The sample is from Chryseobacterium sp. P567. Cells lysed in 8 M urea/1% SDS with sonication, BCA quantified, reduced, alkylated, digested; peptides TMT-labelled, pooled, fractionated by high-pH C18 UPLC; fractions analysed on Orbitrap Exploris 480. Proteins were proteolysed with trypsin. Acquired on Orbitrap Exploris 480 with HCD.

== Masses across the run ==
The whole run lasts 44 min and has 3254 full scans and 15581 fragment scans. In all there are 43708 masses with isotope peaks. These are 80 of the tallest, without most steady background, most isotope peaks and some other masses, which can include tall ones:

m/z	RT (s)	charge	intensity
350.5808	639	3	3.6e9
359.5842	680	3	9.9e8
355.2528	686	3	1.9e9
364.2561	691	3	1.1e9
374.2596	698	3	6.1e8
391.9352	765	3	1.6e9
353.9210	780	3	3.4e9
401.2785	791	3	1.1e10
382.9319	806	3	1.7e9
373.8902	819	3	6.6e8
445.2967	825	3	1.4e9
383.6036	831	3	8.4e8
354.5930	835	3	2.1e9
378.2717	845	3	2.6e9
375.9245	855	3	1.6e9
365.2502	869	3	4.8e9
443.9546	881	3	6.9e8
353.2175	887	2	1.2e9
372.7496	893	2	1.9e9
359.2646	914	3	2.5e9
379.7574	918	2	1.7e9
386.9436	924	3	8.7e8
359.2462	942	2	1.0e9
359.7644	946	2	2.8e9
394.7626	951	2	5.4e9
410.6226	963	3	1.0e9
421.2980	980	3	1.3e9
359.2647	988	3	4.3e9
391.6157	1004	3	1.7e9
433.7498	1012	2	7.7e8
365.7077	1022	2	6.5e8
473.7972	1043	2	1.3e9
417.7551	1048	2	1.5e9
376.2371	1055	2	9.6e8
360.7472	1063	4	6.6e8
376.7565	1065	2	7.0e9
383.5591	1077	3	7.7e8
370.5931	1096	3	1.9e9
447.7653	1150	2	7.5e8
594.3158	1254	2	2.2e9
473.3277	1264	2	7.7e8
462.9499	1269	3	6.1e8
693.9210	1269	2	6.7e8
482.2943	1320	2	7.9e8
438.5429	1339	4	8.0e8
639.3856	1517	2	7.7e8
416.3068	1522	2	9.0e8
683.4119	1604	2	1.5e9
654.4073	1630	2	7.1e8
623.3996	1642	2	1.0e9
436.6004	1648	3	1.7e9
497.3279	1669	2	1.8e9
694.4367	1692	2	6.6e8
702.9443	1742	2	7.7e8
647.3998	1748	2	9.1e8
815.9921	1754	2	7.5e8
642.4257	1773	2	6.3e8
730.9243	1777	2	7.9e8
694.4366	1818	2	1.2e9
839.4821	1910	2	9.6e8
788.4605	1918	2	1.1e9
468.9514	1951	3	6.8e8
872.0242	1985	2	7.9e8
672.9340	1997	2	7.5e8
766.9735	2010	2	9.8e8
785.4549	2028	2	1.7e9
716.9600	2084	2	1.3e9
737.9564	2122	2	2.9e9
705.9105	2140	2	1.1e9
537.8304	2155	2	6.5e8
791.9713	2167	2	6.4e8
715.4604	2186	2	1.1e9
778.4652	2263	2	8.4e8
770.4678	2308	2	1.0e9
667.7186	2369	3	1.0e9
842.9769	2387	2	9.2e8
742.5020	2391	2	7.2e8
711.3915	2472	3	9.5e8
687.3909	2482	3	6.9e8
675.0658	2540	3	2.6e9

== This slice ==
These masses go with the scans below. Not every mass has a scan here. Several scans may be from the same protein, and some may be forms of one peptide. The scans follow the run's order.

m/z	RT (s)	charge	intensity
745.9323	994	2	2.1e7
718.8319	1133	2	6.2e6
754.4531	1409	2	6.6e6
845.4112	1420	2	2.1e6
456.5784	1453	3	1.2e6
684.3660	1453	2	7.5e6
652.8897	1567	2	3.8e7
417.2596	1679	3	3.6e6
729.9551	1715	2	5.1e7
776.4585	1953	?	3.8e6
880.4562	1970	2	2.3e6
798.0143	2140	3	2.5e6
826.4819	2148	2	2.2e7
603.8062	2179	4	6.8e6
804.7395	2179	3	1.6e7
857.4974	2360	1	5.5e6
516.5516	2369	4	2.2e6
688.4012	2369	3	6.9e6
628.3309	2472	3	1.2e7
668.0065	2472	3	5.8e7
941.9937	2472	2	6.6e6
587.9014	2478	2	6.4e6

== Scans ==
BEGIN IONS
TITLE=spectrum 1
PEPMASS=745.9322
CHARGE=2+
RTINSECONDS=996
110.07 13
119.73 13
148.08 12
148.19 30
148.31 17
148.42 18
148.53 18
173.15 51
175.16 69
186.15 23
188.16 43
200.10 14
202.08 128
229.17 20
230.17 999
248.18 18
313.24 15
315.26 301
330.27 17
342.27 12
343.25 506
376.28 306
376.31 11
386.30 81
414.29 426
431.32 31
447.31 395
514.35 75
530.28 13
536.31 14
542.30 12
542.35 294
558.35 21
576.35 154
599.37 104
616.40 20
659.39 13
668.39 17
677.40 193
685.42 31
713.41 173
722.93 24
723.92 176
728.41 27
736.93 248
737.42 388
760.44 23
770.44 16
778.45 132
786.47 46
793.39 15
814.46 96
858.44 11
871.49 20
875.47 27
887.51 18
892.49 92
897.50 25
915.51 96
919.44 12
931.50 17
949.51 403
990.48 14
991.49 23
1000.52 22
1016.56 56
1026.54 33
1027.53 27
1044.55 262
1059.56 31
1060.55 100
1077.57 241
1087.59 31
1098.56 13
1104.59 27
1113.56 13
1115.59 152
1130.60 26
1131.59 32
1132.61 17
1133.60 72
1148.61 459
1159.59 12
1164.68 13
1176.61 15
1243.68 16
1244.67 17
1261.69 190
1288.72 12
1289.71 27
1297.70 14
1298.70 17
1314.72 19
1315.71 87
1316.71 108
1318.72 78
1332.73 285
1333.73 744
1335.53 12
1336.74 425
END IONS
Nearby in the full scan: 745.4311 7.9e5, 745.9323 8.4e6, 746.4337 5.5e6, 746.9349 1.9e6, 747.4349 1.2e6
Peaks accounted for: internal-AQ = 200.10 | cleaved tag = 230.17 | a1 = 315.26 | b1 = 343.25 | y1 = 376.28 | a2 = 386.30 | b2 = 414.29 | y2 = 447.31 | a3 = 514.35 | y8-H2O++ = 530.28 | b3 = 542.35 | y3-H2O = 558.35 | y3 = 576.35 | b4 = 599.37 | y4-H2O = 659.39 | y4 = 677.40 | a5 = 685.42 | b5 = 713.41 | prec-H2O++ = 736.93 | prec-NH3++ = 737.42 | y5-H2O = 760.44 | y5 = 778.45 | a6 = 786.47 | b6 = 814.46 | y6-NH3 = 875.47 | a7 = 887.51 | y6 = 892.49 | b7-H2O = 897.50 | b7 = 915.51 | y7-H2O = 931.50 | y7 = 949.51 | a8 = 1016.56 | b8-H2O = 1026.54 | b8-NH3 = 1027.53 | b8 = 1044.55 | y8-H2O = 1059.56 | y8-NH3 = 1060.55 | y8 = 1077.57 | a9 = 1087.59 | b9-NH3 = 1098.56 | b9 = 1115.59 | y9-H2O = 1130.60 | y9-NH3 = 1131.59 | y9 = 1148.61
Putative IDs: {"[TMT6plex]-IAQGNTTEAK[TMT6plex]": 0.99}
From: a variant or close relative of Tetratricopeptide repeat protein (EU348_00025, A0A411DH07, Chryseobacterium indologenes)

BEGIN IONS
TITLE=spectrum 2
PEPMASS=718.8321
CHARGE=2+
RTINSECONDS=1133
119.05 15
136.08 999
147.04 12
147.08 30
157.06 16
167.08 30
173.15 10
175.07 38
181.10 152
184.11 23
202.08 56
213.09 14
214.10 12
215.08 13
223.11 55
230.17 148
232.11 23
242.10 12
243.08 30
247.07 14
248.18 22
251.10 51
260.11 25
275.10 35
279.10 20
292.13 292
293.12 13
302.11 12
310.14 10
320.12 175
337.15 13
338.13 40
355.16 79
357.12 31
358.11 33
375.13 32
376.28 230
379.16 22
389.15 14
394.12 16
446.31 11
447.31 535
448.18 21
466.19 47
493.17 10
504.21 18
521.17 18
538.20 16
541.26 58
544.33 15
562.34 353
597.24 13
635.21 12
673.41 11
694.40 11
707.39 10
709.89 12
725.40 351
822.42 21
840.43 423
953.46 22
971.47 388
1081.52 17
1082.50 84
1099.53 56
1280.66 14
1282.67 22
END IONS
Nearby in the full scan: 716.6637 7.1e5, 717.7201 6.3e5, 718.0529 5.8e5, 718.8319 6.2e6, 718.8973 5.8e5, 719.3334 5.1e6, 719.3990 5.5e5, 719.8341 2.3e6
Peaks accounted for: Y immonium = 136.08 | a2 = 147.08 | b2-H2O = 157.06 | b2 = 175.07 | internal-SY-CO = 223.11 | cleaved tag = 230.17 | internal-QM-CO = 232.11 | internal-MD = 247.07 | internal-SY = 251.10 | internal-QM = 260.11 | internal-DY = 279.10 | internal-YQ = 292.13 | a3 = 310.14 | b3-H2O = 320.12 | b3 = 338.13 | internal-QMD = 375.13 | y1 = 376.28 | internal-SYQ = 379.16 | internal-DYD = 394.12 | y2 = 447.31 | b4-H2O = 448.18 | b4 = 466.19 | internal-YQMD = 538.20 | y7-H2O++ = 541.26 | y3-H2O = 544.33 | y3 = 562.34 | b5 = 597.24 | y4-H2O = 707.39 | y4 = 725.40 | y5-H2O = 822.42 | y5 = 840.43 | y6-H2O = 953.46 | y6 = 971.47 | y7-H2O = 1081.52 | y7-NH3 = 1082.50 | y7 = 1099.53
Putative IDs: {"SSYQMDYDAK[TMT6plex]": 0.99}
From: Tetratricopeptide repeat protein (EU348_00025, A0A411DH07, Chryseobacterium indologenes)

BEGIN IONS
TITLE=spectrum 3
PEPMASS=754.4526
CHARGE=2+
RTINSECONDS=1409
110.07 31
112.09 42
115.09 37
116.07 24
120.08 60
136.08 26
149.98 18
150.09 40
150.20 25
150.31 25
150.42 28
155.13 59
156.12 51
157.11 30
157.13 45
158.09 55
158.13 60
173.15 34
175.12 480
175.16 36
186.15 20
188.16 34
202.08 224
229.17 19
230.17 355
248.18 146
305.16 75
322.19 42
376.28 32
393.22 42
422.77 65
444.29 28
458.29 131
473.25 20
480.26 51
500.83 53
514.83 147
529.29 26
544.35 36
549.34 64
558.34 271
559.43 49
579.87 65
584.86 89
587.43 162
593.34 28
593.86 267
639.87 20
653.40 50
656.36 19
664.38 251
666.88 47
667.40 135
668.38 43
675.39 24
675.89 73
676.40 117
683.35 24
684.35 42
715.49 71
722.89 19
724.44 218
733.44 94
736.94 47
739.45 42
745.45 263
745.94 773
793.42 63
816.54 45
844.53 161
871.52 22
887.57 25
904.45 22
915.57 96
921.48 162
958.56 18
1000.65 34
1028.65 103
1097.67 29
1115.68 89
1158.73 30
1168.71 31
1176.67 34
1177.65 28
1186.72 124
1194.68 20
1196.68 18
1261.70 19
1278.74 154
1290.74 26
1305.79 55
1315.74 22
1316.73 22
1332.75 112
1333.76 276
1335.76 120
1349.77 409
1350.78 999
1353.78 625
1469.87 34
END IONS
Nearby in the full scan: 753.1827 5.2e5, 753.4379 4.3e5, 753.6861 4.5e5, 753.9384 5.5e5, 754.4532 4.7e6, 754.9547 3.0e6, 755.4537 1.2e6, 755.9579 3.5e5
Peaks accounted for: R-NH3 immonium = 112.09 | F immonium = 120.08 | y1-H2O = 157.11 | y1-NH3 = 158.09 | y1 = 175.12 | cleaved tag = 230.17 | y2-NH3 = 305.16 | y2 = 322.19 | y3 = 393.22 | b4++ = 458.29 | y4 = 480.26 | b5++ = 514.83 | b6-H2O++ = 549.34 | b6++ = 558.34 | a1 = 559.43 | b7-H2O++ = 584.86 | b1 = 587.43 | y5 = 593.34 | b7++ = 593.86 | y6 = 664.38 | b8++ = 667.40 | b2 = 715.49 | prec-H2O++ = 745.45 | prec-NH3++ = 745.94 | y7 = 793.42 | a3 = 816.54 | b3 = 844.53 | a4 = 887.57 | y8-NH3 = 904.45 | b4 = 915.57 | y8 = 921.48 | a5 = 1000.65 | b5 = 1028.65 | b6-H2O = 1097.67 | b6 = 1115.68 | a7 = 1158.73 | b7-H2O = 1168.71 | b7 = 1186.72
Putative IDs: {"[TMT6plex]-K[TMT6plex]QEALSAFR": 0.99}
From: Tetratricopeptide repeat protein (EU348_00025, A0A411DH07, Chryseobacterium indologenes)

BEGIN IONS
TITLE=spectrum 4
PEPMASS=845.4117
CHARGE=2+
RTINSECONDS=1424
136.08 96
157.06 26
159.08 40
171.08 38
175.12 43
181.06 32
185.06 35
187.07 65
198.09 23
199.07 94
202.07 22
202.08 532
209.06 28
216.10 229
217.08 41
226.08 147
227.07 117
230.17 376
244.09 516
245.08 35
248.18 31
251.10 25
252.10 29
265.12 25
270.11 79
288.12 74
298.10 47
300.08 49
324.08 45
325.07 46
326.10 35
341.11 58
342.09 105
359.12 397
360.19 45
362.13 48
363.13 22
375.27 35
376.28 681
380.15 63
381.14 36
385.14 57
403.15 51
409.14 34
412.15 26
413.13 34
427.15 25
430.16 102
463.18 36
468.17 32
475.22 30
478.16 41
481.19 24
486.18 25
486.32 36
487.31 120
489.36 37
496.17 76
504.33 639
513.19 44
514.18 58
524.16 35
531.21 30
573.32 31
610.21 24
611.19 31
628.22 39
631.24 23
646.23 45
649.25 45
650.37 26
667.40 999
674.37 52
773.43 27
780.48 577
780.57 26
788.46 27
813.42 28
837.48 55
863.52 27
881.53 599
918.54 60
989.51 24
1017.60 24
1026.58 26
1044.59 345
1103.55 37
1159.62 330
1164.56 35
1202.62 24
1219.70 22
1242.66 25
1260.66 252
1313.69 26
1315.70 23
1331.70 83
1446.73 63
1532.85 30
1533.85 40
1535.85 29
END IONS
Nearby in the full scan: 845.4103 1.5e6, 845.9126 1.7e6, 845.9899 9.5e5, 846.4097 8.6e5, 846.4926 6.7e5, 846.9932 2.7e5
Peaks accounted for: Y immonium = 136.08 | internal-DA-CO = 159.08 | internal-DA = 187.07 | internal-TD-H2O = 199.07 | a2 = 216.10 | internal-TD = 217.08 | b2-H2O = 226.08 | b2-NH3 = 227.07 | cleaved tag = 230.17 | b2 = 244.09 | internal-ED = 245.08 | internal-YT = 265.12 | internal-DAT-H2O = 270.11 | internal-DAT = 288.12 | b3-H2O = 341.11 | b3-NH3 = 342.09 | b3 = 359.12 | internal-TDY-H2O = 362.13 | y1 = 376.28 | internal-TDY = 380.15 | internal-DATD = 403.15 | b4-H2O = 412.15 | b4-NH3 = 413.13 | b4 = 430.16 | internal-TDYT = 481.19 | y2-H2O = 486.32 | y2-NH3 = 487.31 | y2 = 504.33 | b5-H2O = 513.19 | b5-NH3 = 514.18 | b5 = 531.21 | b6-H2O = 628.22 | b6 = 646.23 | y3-NH3 = 650.37 | y3 = 667.40 | y4 = 780.48 | y5-H2O = 863.52 | y5 = 881.53 | y6-H2O = 1026.58 | y6 = 1044.59 | y7 = 1159.62 | y8-H2O = 1242.66 | y8 = 1260.66 | y9-H2O = 1313.69 | y9 = 1331.70 | y10 = 1446.73
Putative IDs: {"NEDATDYTLYQK[TMT6plex]": 0.99}
From: Tetratricopeptide repeat protein (EU348_00025, A0A411DH07, Chryseobacterium indologenes)

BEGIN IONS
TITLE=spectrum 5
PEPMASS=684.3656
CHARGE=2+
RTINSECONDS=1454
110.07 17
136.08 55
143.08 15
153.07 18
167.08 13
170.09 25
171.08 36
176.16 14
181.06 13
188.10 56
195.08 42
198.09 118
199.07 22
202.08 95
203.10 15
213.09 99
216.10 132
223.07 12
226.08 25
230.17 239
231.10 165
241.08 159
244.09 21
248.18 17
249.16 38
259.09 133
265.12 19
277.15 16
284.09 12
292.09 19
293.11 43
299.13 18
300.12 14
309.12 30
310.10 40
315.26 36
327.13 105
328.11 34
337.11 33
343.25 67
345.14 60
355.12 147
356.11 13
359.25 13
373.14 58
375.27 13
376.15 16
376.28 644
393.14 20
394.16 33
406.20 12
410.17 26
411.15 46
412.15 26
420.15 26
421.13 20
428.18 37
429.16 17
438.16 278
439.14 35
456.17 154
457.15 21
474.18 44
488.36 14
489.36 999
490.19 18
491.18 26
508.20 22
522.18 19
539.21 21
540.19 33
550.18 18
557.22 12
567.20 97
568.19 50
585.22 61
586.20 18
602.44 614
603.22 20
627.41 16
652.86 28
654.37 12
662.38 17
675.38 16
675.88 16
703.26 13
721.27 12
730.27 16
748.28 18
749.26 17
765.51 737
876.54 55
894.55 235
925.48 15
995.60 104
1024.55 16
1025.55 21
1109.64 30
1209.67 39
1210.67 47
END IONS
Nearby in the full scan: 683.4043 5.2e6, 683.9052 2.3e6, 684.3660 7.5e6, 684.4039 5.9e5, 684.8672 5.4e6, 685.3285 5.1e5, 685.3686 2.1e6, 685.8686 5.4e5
Peaks accounted for: Y immonium = 136.08 | internal-NT-CO = 188.10 | internal-NT-H2O = 198.09 | internal-NT = 216.10 | internal-EN-H2O = 226.08 | cleaved tag = 230.17 | a2 = 231.10 | b2-H2O = 241.08 | internal-EN = 244.09 | internal-YI-CO = 249.16 | b2 = 259.09 | internal-EY-CO = 265.12 | internal-YI = 277.15 | internal-EY = 293.11 | a3 = 345.14 | b3-H2O = 355.12 | b3-NH3 = 356.11 | y1-NH3 = 359.25 | b3 = 373.14 | internal-TEY-H2O = 376.15 | y1 = 376.28 | internal-TEY = 394.16 | internal-EYI = 406.20 | b4-H2O = 456.17 | b4-NH3 = 457.15 | b4 = 474.18 | y2 = 489.36 | internal-NTEY = 508.20 | b5-H2O = 585.22 | b5-NH3 = 586.20 | y3 = 602.44 | b5 = 603.22 | b6-H2O = 748.28 | b6-NH3 = 749.26 | y4 = 765.51 | y5-H2O = 876.54 | y5 = 894.55 | y6 = 995.60 | y7 = 1109.64
Putative IDs: {"EENTEYILK[TMT6plex]": 0.99}
From: Tetratricopeptide repeat protein (EU348_00025, A0A411DH07, Chryseobacterium indologenes)

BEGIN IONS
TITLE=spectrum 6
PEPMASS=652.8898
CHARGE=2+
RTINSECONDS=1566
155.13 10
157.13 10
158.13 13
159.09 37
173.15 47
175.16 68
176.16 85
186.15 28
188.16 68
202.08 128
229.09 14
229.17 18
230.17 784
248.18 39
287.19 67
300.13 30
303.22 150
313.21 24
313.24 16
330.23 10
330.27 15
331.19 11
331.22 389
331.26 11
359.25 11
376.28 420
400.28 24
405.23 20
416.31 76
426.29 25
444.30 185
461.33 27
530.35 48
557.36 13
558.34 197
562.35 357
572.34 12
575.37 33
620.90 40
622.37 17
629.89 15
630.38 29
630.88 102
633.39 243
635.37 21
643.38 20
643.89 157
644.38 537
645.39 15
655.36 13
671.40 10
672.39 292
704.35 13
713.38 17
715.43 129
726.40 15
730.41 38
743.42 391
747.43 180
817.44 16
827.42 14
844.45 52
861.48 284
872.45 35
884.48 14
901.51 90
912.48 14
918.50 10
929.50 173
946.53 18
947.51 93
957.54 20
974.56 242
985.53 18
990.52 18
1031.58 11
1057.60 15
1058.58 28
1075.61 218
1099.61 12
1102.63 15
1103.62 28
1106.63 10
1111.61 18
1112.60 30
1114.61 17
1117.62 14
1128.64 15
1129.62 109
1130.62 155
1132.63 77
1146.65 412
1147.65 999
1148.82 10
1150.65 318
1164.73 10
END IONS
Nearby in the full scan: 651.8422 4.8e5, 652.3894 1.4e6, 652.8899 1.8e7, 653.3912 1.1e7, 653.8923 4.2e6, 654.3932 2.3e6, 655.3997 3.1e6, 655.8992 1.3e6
Peaks accounted for: W immonium = 159.09 | internal-NN = 229.09 | cleaved tag = 230.17 | internal-NNA = 300.13 | a1 = 303.22 | b1 = 331.22 | y1-NH3 = 359.25 | y1 = 376.28 | a2 = 416.31 | b2-H2O = 426.29 | b2 = 444.30 | a3 = 530.35 | b3 = 558.34 | y2 = 562.35 | y3 = 633.39 | prec-H2O++ = 643.89 | prec-NH3++ = 644.38 | b4-NH3 = 655.36 | b4 = 672.39 | a5 = 715.43 | b5-NH3 = 726.40 | y4-NH3 = 730.41 | b5 = 743.42 | y4 = 747.43 | y5-NH3 = 844.45 | y5 = 861.48 | a6 = 901.51 | b6-NH3 = 912.48 | b6 = 929.50 | y6-NH3 = 957.54 | y6 = 974.56
Putative IDs: {"[TMT6plex]-TLNNAWK[TMT6plex]": 0.99}
From: UDP-N-acetylglucosamine--N-acetylmuramyl-(pentapeptide) pyrophosphoryl-undecaprenol N-acetylglucosamine transferase (murG, A0A411DSB8, Chryseobacterium indologenes)

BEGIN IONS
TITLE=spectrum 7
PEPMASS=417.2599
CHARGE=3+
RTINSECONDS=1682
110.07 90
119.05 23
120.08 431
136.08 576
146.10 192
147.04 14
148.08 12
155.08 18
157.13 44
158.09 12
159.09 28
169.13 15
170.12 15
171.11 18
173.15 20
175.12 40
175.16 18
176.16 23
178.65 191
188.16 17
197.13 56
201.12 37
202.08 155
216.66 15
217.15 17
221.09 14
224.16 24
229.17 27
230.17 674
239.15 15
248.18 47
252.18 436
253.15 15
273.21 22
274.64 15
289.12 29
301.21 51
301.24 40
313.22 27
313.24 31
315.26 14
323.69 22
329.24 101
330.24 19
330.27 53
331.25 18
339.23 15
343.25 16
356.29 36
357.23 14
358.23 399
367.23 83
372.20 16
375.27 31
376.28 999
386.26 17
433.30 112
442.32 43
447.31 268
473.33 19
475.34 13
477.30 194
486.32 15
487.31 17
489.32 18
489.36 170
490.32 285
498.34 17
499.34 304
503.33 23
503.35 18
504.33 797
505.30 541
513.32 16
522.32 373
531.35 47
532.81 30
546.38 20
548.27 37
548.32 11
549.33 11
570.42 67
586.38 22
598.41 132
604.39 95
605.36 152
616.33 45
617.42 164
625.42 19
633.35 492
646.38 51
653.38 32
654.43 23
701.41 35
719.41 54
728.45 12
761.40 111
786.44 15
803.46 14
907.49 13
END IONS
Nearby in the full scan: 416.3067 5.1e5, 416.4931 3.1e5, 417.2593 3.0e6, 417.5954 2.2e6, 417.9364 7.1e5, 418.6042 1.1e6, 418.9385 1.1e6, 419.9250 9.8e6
Peaks accounted for: F immonium = 120.08 | internal-LG = 171.11 | y2++ = 224.16 | cleaved tag = 230.17 | a1 = 273.21 | b1 = 301.21 | a2 = 330.24 | b2 = 358.23 | y1 = 376.28 | y2 = 447.31 | a3 = 477.30 | y3-H2O = 486.32 | y3-NH3 = 487.31 | y3 = 504.33 | b3 = 505.30 | a4 = 605.36 | b4-NH3 = 616.33 | y4 = 617.42 | b4 = 633.35 | y5-NH3 = 728.45 | b6-NH3 = 786.44 | b6 = 803.46
Putative IDs: {"[TMT6plex]-AGFQLGAK[TMT6plex]": 0.95}
From: DNA repair protein RadA (radA, A0A5R9PLF9, Chryseobacterium indologenes)

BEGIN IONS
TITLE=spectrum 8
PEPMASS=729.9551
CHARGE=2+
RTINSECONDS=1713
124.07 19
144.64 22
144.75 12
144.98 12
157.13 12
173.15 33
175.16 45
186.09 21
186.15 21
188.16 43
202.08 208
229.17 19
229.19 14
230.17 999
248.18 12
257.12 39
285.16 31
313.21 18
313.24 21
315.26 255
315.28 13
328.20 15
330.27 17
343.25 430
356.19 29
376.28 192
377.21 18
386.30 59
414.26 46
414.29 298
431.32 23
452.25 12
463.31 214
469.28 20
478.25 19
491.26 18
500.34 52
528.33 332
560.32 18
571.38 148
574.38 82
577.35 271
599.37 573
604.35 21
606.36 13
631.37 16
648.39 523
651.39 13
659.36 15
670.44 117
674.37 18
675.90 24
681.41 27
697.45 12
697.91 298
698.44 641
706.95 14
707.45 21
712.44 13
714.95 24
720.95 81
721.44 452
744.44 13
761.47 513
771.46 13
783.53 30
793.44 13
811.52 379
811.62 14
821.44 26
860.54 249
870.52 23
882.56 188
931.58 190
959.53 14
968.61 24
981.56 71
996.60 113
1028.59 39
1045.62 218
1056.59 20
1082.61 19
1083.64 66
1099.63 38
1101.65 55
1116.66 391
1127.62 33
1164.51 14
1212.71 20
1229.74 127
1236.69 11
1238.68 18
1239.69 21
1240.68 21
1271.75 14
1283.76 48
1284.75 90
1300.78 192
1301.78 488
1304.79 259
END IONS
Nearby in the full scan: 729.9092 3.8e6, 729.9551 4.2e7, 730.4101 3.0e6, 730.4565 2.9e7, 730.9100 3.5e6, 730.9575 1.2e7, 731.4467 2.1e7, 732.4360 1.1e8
Peaks accounted for: internal-AN = 186.09 | cleaved tag = 230.17 | internal-ANA = 257.12 | internal-NAV = 285.16 | a1 = 315.26 | b1 = 343.25 | internal-ANAV = 356.19 | y1 = 376.28 | a2 = 386.30 | b2 = 414.29 | y2 = 463.31 | a3 = 500.34 | b3 = 528.33 | y3-NH3 = 560.32 | a4 = 571.38 | y3 = 577.35 | b4 = 599.37 | y4-NH3 = 631.37 | y4 = 648.39 | a5 = 670.44 | b5-NH3 = 681.41 | b5 = 698.44 | prec-H2O++ = 720.95 | prec-NH3++ = 721.44 | y5-NH3 = 744.44 | y5 = 761.47 | a6 = 783.53 | b6 = 811.52 | y6 = 860.54 | b7 = 882.56 | y7 = 931.58 | a8 = 968.61 | b8 = 996.60 | y8-NH3 = 1028.59 | y8 = 1045.62 | b9 = 1083.64 | y9-NH3 = 1099.63 | y9 = 1116.66
Putative IDs: {"[TMT6plex]-LANAVIANSK[TMT6plex]": 0.99}
From: Tetratricopeptide repeat protein (EU348_00025, A0A411DH07, Chryseobacterium indologenes)

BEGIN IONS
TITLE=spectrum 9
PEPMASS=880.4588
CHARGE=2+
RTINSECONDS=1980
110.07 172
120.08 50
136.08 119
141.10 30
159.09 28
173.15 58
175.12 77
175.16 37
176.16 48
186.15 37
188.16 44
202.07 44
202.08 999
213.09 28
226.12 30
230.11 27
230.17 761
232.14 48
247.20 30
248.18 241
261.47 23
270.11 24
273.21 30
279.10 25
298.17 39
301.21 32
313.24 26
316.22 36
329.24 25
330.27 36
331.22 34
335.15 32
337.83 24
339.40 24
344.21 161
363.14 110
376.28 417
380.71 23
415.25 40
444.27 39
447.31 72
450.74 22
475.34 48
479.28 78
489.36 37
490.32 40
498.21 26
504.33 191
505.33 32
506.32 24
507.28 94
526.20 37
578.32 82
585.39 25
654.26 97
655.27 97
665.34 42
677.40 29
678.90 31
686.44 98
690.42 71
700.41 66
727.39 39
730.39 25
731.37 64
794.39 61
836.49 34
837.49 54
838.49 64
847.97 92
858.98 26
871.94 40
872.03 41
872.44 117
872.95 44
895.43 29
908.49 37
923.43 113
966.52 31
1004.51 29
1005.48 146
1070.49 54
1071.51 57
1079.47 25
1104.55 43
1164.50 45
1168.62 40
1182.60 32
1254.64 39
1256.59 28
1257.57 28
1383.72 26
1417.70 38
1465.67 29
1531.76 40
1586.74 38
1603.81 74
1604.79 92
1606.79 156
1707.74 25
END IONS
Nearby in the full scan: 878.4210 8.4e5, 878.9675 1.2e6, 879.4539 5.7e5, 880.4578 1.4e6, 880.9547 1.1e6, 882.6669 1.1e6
Peaks accounted for: F immonium = 120.08 | Y immonium = 136.08 | W immonium = 159.09 | cleaved tag = 230.17 | a1 = 316.22 | b1 = 344.21 | y1 = 376.28 | y2 = 447.31 | a2 = 479.28 | y3 = 504.33 | b2 = 507.28 | b3 = 578.32 | b4 = 665.34 | y4 = 690.42 | b5 = 794.39 | y5 = 837.49 | prec-NH3++ = 871.94 | a6 = 895.43 | b6 = 923.43 | y6 = 966.52 | b7 = 1070.49 | b7 isotope = 1071.51 | y8 = 1182.60 | b8 = 1256.59
Putative IDs: {"[TMT6plex]-NYASEEFWGAK[TMT6plex]": 0.99}
From: Tetratricopeptide repeat protein (EU348_00025, A0A411DH07, Chryseobacterium indologenes)

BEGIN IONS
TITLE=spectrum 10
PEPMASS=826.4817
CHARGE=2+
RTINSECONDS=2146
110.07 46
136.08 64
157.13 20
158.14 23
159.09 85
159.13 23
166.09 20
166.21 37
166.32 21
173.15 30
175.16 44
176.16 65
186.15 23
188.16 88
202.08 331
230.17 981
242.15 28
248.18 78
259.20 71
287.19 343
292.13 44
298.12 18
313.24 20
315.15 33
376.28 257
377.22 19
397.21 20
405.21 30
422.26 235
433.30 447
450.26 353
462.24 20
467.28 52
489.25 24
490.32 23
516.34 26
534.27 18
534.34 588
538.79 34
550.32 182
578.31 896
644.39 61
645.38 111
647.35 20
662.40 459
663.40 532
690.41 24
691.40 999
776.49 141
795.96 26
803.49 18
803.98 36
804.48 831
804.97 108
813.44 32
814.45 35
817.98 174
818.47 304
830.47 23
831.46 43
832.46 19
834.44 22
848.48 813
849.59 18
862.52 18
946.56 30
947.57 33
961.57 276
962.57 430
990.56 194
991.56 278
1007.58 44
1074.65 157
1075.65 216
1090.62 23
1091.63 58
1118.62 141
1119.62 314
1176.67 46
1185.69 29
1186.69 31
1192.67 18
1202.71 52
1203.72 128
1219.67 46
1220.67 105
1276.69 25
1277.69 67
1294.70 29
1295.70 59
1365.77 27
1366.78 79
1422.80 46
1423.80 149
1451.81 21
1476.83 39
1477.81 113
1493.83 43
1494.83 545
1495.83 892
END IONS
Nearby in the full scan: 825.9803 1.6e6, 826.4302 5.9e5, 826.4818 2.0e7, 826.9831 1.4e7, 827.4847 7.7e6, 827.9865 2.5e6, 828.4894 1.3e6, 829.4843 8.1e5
Peaks accounted for: Y immonium = 136.08 | W immonium = 159.09 | cleaved tag = 230.17 | internal-QL = 242.15 | a1 = 259.20 | b1 = 287.19 | internal-YQ = 292.13 | internal-WQ = 315.15 | y1 = 376.28 | internal-YQL = 405.21 | a2 = 422.26 | y2 = 433.30 | b2 = 450.26 | y3-H2O = 516.34 | y3 = 534.34 | a3 = 550.32 | b3 = 578.31 | y4-H2O = 644.39 | y4-NH3 = 645.38 | y4 = 662.40 | a4 = 663.40 | b4 = 691.40 | a5 = 776.49 | b5 = 804.48 | prec-NH3++ = 817.98 | y5-H2O = 830.47 | y5 = 848.48 | y6 = 961.57 | a6 = 962.57 | b6 = 990.56 | y7 = 1074.65 | b7 = 1118.62 | y8-NH3 = 1185.69 | y8-NH3 isotope = 1186.69 | y8 = 1202.71 | b8 = 1219.67 | b9 = 1276.69 | y9 = 1365.77
Putative IDs: {"[TMT6plex]-GYQLIWQTGK[TMT6plex]": 0.99}
From: UDP-N-acetylglucosamine--N-acetylmuramyl-(pentapeptide) pyrophosphoryl-undecaprenol N-acetylglucosamine transferase (murG, A0A411DSB8, Chryseobacterium indologenes)

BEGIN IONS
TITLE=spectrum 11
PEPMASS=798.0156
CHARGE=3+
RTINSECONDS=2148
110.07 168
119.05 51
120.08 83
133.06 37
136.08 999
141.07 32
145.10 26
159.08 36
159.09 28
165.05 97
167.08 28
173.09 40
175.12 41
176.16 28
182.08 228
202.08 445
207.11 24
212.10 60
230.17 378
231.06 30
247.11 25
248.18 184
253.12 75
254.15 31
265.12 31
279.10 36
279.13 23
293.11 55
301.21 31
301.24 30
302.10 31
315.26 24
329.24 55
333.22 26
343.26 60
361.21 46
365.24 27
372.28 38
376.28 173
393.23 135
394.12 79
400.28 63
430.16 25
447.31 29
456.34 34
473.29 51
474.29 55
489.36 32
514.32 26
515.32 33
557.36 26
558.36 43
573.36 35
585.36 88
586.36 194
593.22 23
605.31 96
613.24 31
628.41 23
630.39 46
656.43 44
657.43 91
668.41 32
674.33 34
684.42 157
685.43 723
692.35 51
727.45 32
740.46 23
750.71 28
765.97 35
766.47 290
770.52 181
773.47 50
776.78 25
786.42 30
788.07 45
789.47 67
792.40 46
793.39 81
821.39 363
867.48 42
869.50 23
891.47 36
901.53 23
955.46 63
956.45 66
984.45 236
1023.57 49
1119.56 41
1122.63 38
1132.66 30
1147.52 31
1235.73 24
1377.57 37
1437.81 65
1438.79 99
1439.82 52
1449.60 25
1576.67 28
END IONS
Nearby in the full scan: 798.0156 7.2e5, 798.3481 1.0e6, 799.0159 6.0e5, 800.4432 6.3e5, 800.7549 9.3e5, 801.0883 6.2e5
Peaks accounted for: Y immonium = 136.08 | y1 = 182.08 | cleaved tag = 230.17 | y2 = 253.12 | internal-DDA = 302.10 | a1 = 365.24 | b1 = 393.23 | internal-YDD = 394.12 | internal-DDAQ = 430.16 | b3 = 605.31 | b4-H2O = 674.33 | b4 = 692.35 | a5 = 793.39 | b5 = 821.39 | a6 = 956.45 | b6 = 984.45 | b7 = 1147.52 | b9 = 1377.57 | b11 = 1576.67
Putative IDs: {"[TMT6plex]-YPDSEYYDDAQYEIGTAY": 0.99}
From: Tetratricopeptide repeat protein (EU348_00025, A0A411DH07, Chryseobacterium indologenes)

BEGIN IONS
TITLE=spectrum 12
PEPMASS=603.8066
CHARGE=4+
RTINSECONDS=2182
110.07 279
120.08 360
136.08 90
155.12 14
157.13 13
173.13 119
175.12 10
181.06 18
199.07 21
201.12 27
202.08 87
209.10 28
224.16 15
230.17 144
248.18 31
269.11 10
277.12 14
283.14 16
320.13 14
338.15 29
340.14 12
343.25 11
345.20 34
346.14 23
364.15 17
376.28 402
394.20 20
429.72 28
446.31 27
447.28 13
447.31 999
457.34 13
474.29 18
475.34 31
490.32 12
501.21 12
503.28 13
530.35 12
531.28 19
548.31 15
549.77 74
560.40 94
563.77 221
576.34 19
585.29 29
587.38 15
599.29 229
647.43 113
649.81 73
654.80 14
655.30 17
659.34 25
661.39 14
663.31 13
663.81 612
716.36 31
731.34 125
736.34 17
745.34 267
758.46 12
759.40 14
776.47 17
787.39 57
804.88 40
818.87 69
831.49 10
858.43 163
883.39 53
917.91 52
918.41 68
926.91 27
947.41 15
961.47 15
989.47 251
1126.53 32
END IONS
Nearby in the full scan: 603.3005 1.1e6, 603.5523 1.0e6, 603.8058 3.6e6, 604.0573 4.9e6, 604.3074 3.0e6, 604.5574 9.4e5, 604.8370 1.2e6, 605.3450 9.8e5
Peaks accounted for: H immonium = 110.07 | F immonium = 120.08 | Y immonium = 136.08 | internal-SI-CO = 173.13 | internal-SI = 201.12 | internal-HA = 209.10 | y2++ = 224.16 | cleaved tag = 230.17 | internal-MH = 269.11 | internal-FE = 277.12 | internal-HAE-H2O = 320.13 | internal-HAE = 338.15 | internal-AMH = 340.14 | b1 = 345.20 | internal-AEY-H2O = 346.14 | internal-AEY = 364.15 | y1 = 376.28 | y2 = 447.31 | internal-HAEY = 501.21 | a2 = 503.28 | b2 = 531.28 | y3 = 560.40 | b8++ = 563.77 | b9++ = 599.29 | y4 = 647.43 | b10-H2O++ = 654.80 | b10-NH3++ = 655.30 | b3 = 659.34 | b10++ = 663.81 | b4 = 716.36 | b11-H2O++ = 736.34 | b11++ = 745.34 | y5-H2O = 758.46 | a5 = 759.40 | y5 = 776.47 | b5 = 787.39 | b12++ = 818.87 | b6 = 858.43 | b13++ = 883.39 | b14-H2O++ = 917.91 | b14-NH3++ = 918.41 | b14++ = 926.91 | a7 = 961.47 | b7 = 989.47 | b8 = 1126.53
Putative IDs: {"[TMT6plex]-DWQGAAMHAEYFESIAK[TMT6plex]": 0.99}
From: Uncharacterized protein (EG352_18305, A0A1Z3W814, Chryseobacterium indologenes)

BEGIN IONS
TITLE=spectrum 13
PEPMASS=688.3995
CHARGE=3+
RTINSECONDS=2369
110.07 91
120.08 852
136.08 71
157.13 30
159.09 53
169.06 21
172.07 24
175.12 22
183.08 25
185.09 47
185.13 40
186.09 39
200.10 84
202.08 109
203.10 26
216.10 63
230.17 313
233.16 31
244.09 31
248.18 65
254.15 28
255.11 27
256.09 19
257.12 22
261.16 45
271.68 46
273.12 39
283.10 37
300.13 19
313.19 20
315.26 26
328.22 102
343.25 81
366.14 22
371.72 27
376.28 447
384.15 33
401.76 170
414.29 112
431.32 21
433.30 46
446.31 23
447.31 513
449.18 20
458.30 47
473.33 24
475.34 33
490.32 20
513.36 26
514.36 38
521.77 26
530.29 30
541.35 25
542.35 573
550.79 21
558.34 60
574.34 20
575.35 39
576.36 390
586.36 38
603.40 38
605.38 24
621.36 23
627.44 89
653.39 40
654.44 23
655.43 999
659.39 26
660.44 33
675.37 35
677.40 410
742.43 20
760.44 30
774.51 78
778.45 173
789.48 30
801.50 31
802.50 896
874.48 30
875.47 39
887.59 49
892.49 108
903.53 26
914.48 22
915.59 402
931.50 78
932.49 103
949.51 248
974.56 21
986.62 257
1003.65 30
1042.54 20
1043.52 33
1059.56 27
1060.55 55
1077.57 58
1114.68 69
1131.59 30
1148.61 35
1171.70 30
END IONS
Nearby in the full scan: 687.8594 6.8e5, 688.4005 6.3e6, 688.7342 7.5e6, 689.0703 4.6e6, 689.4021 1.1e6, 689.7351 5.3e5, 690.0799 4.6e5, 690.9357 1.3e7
Relative to scan 1, the neutral mass is about 572.33 Da heavier. The peaks in common include that scan's y2, y3, y4, y5, y6, y7, y8 and y9. Moved by the same mass: scan 1's b4 to 1171.70 (b9 here).
Peaks accounted for: F immonium = 120.08 | internal-IA-CO = 157.13 | internal-GN = 172.07 | internal-TT-H2O = 185.09 | internal-IA = 185.13 | internal-QG = 186.09 | internal-AQ = 200.10 | internal-TT = 203.10 | internal-NT = 216.10 | cleaved tag = 230.17 | internal-IF-CO = 233.16 | internal-GNT-H2O = 255.11 | internal-AQG = 257.12 | internal-IF = 261.16 | internal-GNT = 273.12 | internal-QGN = 300.13 | internal-AQI = 313.19 | a1 = 315.26 | b1 = 343.25 | y1 = 376.28 | b2 = 414.29 | y2 = 447.31 | a3 = 514.36 | y8-H2O++ = 530.29 | b3 = 542.35 | y3-H2O = 558.34 | y3 = 576.36 | a4 = 627.44 | b4 = 655.43 | y4-H2O = 659.39 | y4 = 677.40 | y5-H2O = 760.44 | a5 = 774.51 | y5 = 778.45 | b5 = 802.50 | y6-H2O = 874.48 | y6-NH3 = 875.47 | a6 = 887.59 | y6 = 892.49 | b6 = 915.59 | y7-H2O = 931.50 | y7-NH3 = 932.49 | y7 = 949.51 | b7 = 986.62 | y8-H2O = 1059.56 | y8-NH3 = 1060.55 | y8 = 1077.57 | b8 = 1114.68 | y9-NH3 = 1131.59 | y9 = 1148.61 | b9 = 1171.70
Putative IDs: {"[TMT6plex]-LAQIFIAQGNTTEAK[TMT6plex]": 0.99}
From: a variant or close relative of Tetratricopeptide repeat protein (EU348_00025, A0A411DH07, Chryseobacterium indologenes)

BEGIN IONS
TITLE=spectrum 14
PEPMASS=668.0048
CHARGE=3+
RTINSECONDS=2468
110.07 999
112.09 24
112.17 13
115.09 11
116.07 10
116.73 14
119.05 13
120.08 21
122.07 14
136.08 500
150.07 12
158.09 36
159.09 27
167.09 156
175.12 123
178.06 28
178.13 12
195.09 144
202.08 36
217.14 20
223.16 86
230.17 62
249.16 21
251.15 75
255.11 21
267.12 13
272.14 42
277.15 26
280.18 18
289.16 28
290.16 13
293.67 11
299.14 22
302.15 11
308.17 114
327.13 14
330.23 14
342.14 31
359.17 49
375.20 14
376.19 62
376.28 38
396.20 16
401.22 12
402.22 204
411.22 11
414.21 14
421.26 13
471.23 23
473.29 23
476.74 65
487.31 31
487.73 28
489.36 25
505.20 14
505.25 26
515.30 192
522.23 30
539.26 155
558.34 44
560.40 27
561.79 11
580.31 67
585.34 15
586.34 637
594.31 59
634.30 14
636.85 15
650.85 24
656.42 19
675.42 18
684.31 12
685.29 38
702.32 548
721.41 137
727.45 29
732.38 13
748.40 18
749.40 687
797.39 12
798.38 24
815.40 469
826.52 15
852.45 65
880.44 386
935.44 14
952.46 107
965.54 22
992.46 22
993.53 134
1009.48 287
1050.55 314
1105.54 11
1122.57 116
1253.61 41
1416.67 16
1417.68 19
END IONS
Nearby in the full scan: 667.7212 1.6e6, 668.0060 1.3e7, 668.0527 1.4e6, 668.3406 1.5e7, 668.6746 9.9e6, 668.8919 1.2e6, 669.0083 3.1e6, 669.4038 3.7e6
Peaks accounted for: H immonium = 110.07 | R-NH3 immonium = 112.09 | Y immonium = 136.08 | y1-NH3 = 158.09 | internal-GH-CO = 167.09 | y1 = 175.12 | internal-GH = 195.09 | internal-HL-CO = 223.16 | cleaved tag = 230.17 | internal-LY-CO = 249.16 | internal-HL = 251.15 | y2-NH3 = 272.14 | internal-LY = 277.15 | y2 = 289.16 | internal-YY-CO = 299.14 | internal-MLG = 302.15 | internal-LGH = 308.17 | internal-YY = 327.13 | y3-NH3 = 359.17 | y3 = 376.19 | b2 = 402.22 | internal-HLY = 414.21 | internal-LGHL = 421.26 | internal-GHLY = 471.23 | y7++ = 476.74 | a3 = 487.31 | y8++ = 505.25 | b3 = 515.30 | y4-NH3 = 522.23 | y4 = 539.26 | a4 = 558.34 | y9++ = 561.79 | b4 = 586.34 | b9++ = 594.31 | b10++ = 650.85 | y5-H2O = 684.31 | y5-NH3 = 685.29 | y5 = 702.32 | a5 = 721.41 | b11++ = 732.38 | b5 = 749.40 | y6-H2O = 797.39 | y6-NH3 = 798.38 | y6 = 815.40 | a6 = 852.45 | b6 = 880.44 | y7-NH3 = 935.44 | y7 = 952.46 | a7 = 965.54 | y8-NH3 = 992.46 | b7 = 993.53 | y8 = 1009.48 | b8 = 1050.55 | y9-NH3 = 1105.54 | y9 = 1122.57 | y10 = 1253.61 | y11 = 1416.67 | y11 isotope = 1417.68
Putative IDs: {"[TMT6plex]-GDIAYMLGHLYYSNR": 0.99}
From: Tetratricopeptide repeat protein (EU348_00025, A0A411DH07, Chryseobacterium indologenes)

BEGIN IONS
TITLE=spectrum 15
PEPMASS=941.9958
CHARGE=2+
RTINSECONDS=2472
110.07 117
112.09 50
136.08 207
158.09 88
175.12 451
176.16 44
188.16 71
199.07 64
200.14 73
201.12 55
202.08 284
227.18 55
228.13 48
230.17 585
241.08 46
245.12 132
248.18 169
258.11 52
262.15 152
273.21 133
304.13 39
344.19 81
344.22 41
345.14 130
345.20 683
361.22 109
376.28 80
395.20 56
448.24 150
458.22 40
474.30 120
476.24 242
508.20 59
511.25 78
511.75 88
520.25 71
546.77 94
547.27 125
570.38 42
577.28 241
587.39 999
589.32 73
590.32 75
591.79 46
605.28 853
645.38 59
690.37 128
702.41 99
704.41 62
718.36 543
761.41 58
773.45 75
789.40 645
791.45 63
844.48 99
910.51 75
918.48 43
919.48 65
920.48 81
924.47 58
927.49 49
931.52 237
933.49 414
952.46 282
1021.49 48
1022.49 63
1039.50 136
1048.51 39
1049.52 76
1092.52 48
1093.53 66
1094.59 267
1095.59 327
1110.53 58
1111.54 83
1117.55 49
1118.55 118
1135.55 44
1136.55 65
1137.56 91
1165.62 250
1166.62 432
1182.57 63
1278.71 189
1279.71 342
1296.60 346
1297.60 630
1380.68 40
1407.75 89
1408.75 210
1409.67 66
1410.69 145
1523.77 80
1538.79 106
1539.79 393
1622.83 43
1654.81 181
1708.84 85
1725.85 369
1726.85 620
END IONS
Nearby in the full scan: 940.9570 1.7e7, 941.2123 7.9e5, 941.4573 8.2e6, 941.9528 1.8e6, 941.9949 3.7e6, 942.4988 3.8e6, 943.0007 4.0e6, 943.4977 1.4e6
Peaks accounted for: R-NH3 immonium = 112.09 | Y immonium = 136.08 | y1-NH3 = 158.09 | y1 = 175.12 | internal-II = 227.18 | cleaved tag = 230.17 | y2-NH3 = 245.12 | internal-AAD = 258.11 | y2 = 262.15 | y3-NH3 = 344.19 | internal-SAAD = 345.14 | b1 = 345.20 | y3 = 361.22 | a2 = 448.24 | b2-H2O = 458.22 | y4 = 474.30 | b2 = 476.24 | a3 = 577.28 | y5 = 587.39 | b3 = 605.28 | a4 = 690.37 | y6 = 702.41 | b4 = 718.36 | a5 = 761.41 | y7 = 773.45 | b5 = 789.40 | y8 = 844.48 | a6 = 924.47 | y9 = 931.52 | prec-NH3++ = 933.49 | b6 = 952.46 | b7-H2O = 1021.49 | b7 = 1039.50 | b8-H2O = 1092.52 | b8-H2O isotope = 1093.53 | y10 = 1094.59 | y10 isotope = 1095.59 | b8 = 1110.53 | y11 = 1165.62 | y12 = 1278.71 | b10 = 1296.60 | y13 = 1407.75 | b11 = 1409.67 | y14 = 1538.79
Putative IDs: {"[TMT6plex]-DMELAYSAADIIVSR": 0.99}
From: UDP-N-acetylglucosamine--N-acetylmuramyl-(pentapeptide) pyrophosphoryl-undecaprenol N-acetylglucosamine transferase (murG, A0A411DSB8, Chryseobacterium indologenes)

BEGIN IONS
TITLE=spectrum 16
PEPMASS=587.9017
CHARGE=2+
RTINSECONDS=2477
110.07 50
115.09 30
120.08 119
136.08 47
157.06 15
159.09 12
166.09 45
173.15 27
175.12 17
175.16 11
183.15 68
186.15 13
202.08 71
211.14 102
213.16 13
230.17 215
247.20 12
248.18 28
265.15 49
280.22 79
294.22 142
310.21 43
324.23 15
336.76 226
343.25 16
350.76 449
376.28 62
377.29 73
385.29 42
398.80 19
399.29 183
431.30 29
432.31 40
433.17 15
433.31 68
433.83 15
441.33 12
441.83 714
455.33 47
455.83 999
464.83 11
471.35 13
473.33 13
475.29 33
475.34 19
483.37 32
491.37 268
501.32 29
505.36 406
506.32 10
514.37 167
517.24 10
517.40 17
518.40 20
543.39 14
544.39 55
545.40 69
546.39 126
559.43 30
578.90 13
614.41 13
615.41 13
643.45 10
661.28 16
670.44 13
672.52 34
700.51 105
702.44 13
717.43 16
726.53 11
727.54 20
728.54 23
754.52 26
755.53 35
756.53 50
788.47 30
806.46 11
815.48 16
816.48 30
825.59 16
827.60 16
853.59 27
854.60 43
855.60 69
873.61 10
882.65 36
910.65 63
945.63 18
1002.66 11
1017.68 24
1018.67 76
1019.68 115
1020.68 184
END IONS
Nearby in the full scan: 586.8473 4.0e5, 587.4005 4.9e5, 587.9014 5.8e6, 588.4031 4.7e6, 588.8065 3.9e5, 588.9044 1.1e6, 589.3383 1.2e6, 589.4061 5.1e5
Peaks accounted for: none made
Putative IDs: unidentified

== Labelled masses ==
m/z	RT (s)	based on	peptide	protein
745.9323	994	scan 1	[TMT6plex]-IAQGNTTEAK[TMT6plex]	a variant or close relative of Tetratricopeptide repeat protein (A0A411DH07)
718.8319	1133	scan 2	SSYQMDYDAK[TMT6plex]	Tetratricopeptide repeat protein (A0A411DH07)
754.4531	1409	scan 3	[TMT6plex]-K[TMT6plex]QEALSAFR	Tetratricopeptide repeat protein (A0A411DH07)
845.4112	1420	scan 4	NEDATDYTLYQK[TMT6plex]	Tetratricopeptide repeat protein (A0A411DH07)
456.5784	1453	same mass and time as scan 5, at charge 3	EENTEYILK[TMT6plex]	Tetratricopeptide repeat protein (A0A411DH07)
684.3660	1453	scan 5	EENTEYILK[TMT6plex]	Tetratricopeptide repeat protein (A0A411DH07)
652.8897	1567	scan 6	[TMT6plex]-TLNNAWK[TMT6plex]	murG
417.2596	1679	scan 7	[TMT6plex]-AGFQLGAK[TMT6plex]	radA
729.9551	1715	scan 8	[TMT6plex]-LANAVIANSK[TMT6plex]	Tetratricopeptide repeat protein (A0A411DH07)
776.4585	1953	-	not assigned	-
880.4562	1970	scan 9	[TMT6plex]-NYASEEFWGAK[TMT6plex]	Tetratricopeptide repeat protein (A0A411DH07)
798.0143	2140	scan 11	[TMT6plex]-YPDSEYYDDAQYEIGTAY	Tetratricopeptide repeat protein (A0A411DH07)
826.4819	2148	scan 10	[TMT6plex]-GYQLIWQTGK[TMT6plex]	murG
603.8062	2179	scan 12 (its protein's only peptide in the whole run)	[TMT6plex]-DWQGAAMHAEYFESIAK[TMT6plex]	Uncharacterized protein (A0A1Z3W814) (rests on one peptide)
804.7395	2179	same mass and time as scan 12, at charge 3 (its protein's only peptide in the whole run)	[TMT6plex]-DWQGAAMHAEYFESIAK[TMT6plex]	Uncharacterized protein (A0A1Z3W814) (rests on one peptide)
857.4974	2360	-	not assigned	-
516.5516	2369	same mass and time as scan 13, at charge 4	[TMT6plex]-LAQIFIAQGNTTEAK[TMT6plex]	a variant or close relative of Tetratricopeptide repeat protein (A0A411DH07)
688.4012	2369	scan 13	[TMT6plex]-LAQIFIAQGNTTEAK[TMT6plex]	a variant or close relative of Tetratricopeptide repeat protein (A0A411DH07)
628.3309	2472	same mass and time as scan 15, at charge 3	[TMT6plex]-DMELAYSAADIIVSR	murG
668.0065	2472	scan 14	[TMT6plex]-GDIAYMLGHLYYSNR	Tetratricopeptide repeat protein (A0A411DH07)
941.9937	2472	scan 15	[TMT6plex]-DMELAYSAADIIVSR	murG
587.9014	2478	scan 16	not assigned	-

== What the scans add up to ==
- Scans 1, 2, 3, 4, 5, 8, 9, 11, 13 and 14: 10 peptides of Tetratricopeptide repeat protein (EU348_00025, A0A411DH07, Chryseobacterium indologenes) or of its close relatives.
- Scans 6, 10 and 15: 3 peptides of UDP-N-acetylglucosamine--N-acetylmuramyl-(pentapeptide) pyrophosphoryl-undecaprenol N-acetylglucosamine transferase (murG, A0A411DSB8, Chryseobacterium indologenes). These scans cover residues 205-211, 221-230 and 254-268 of its 364 residues.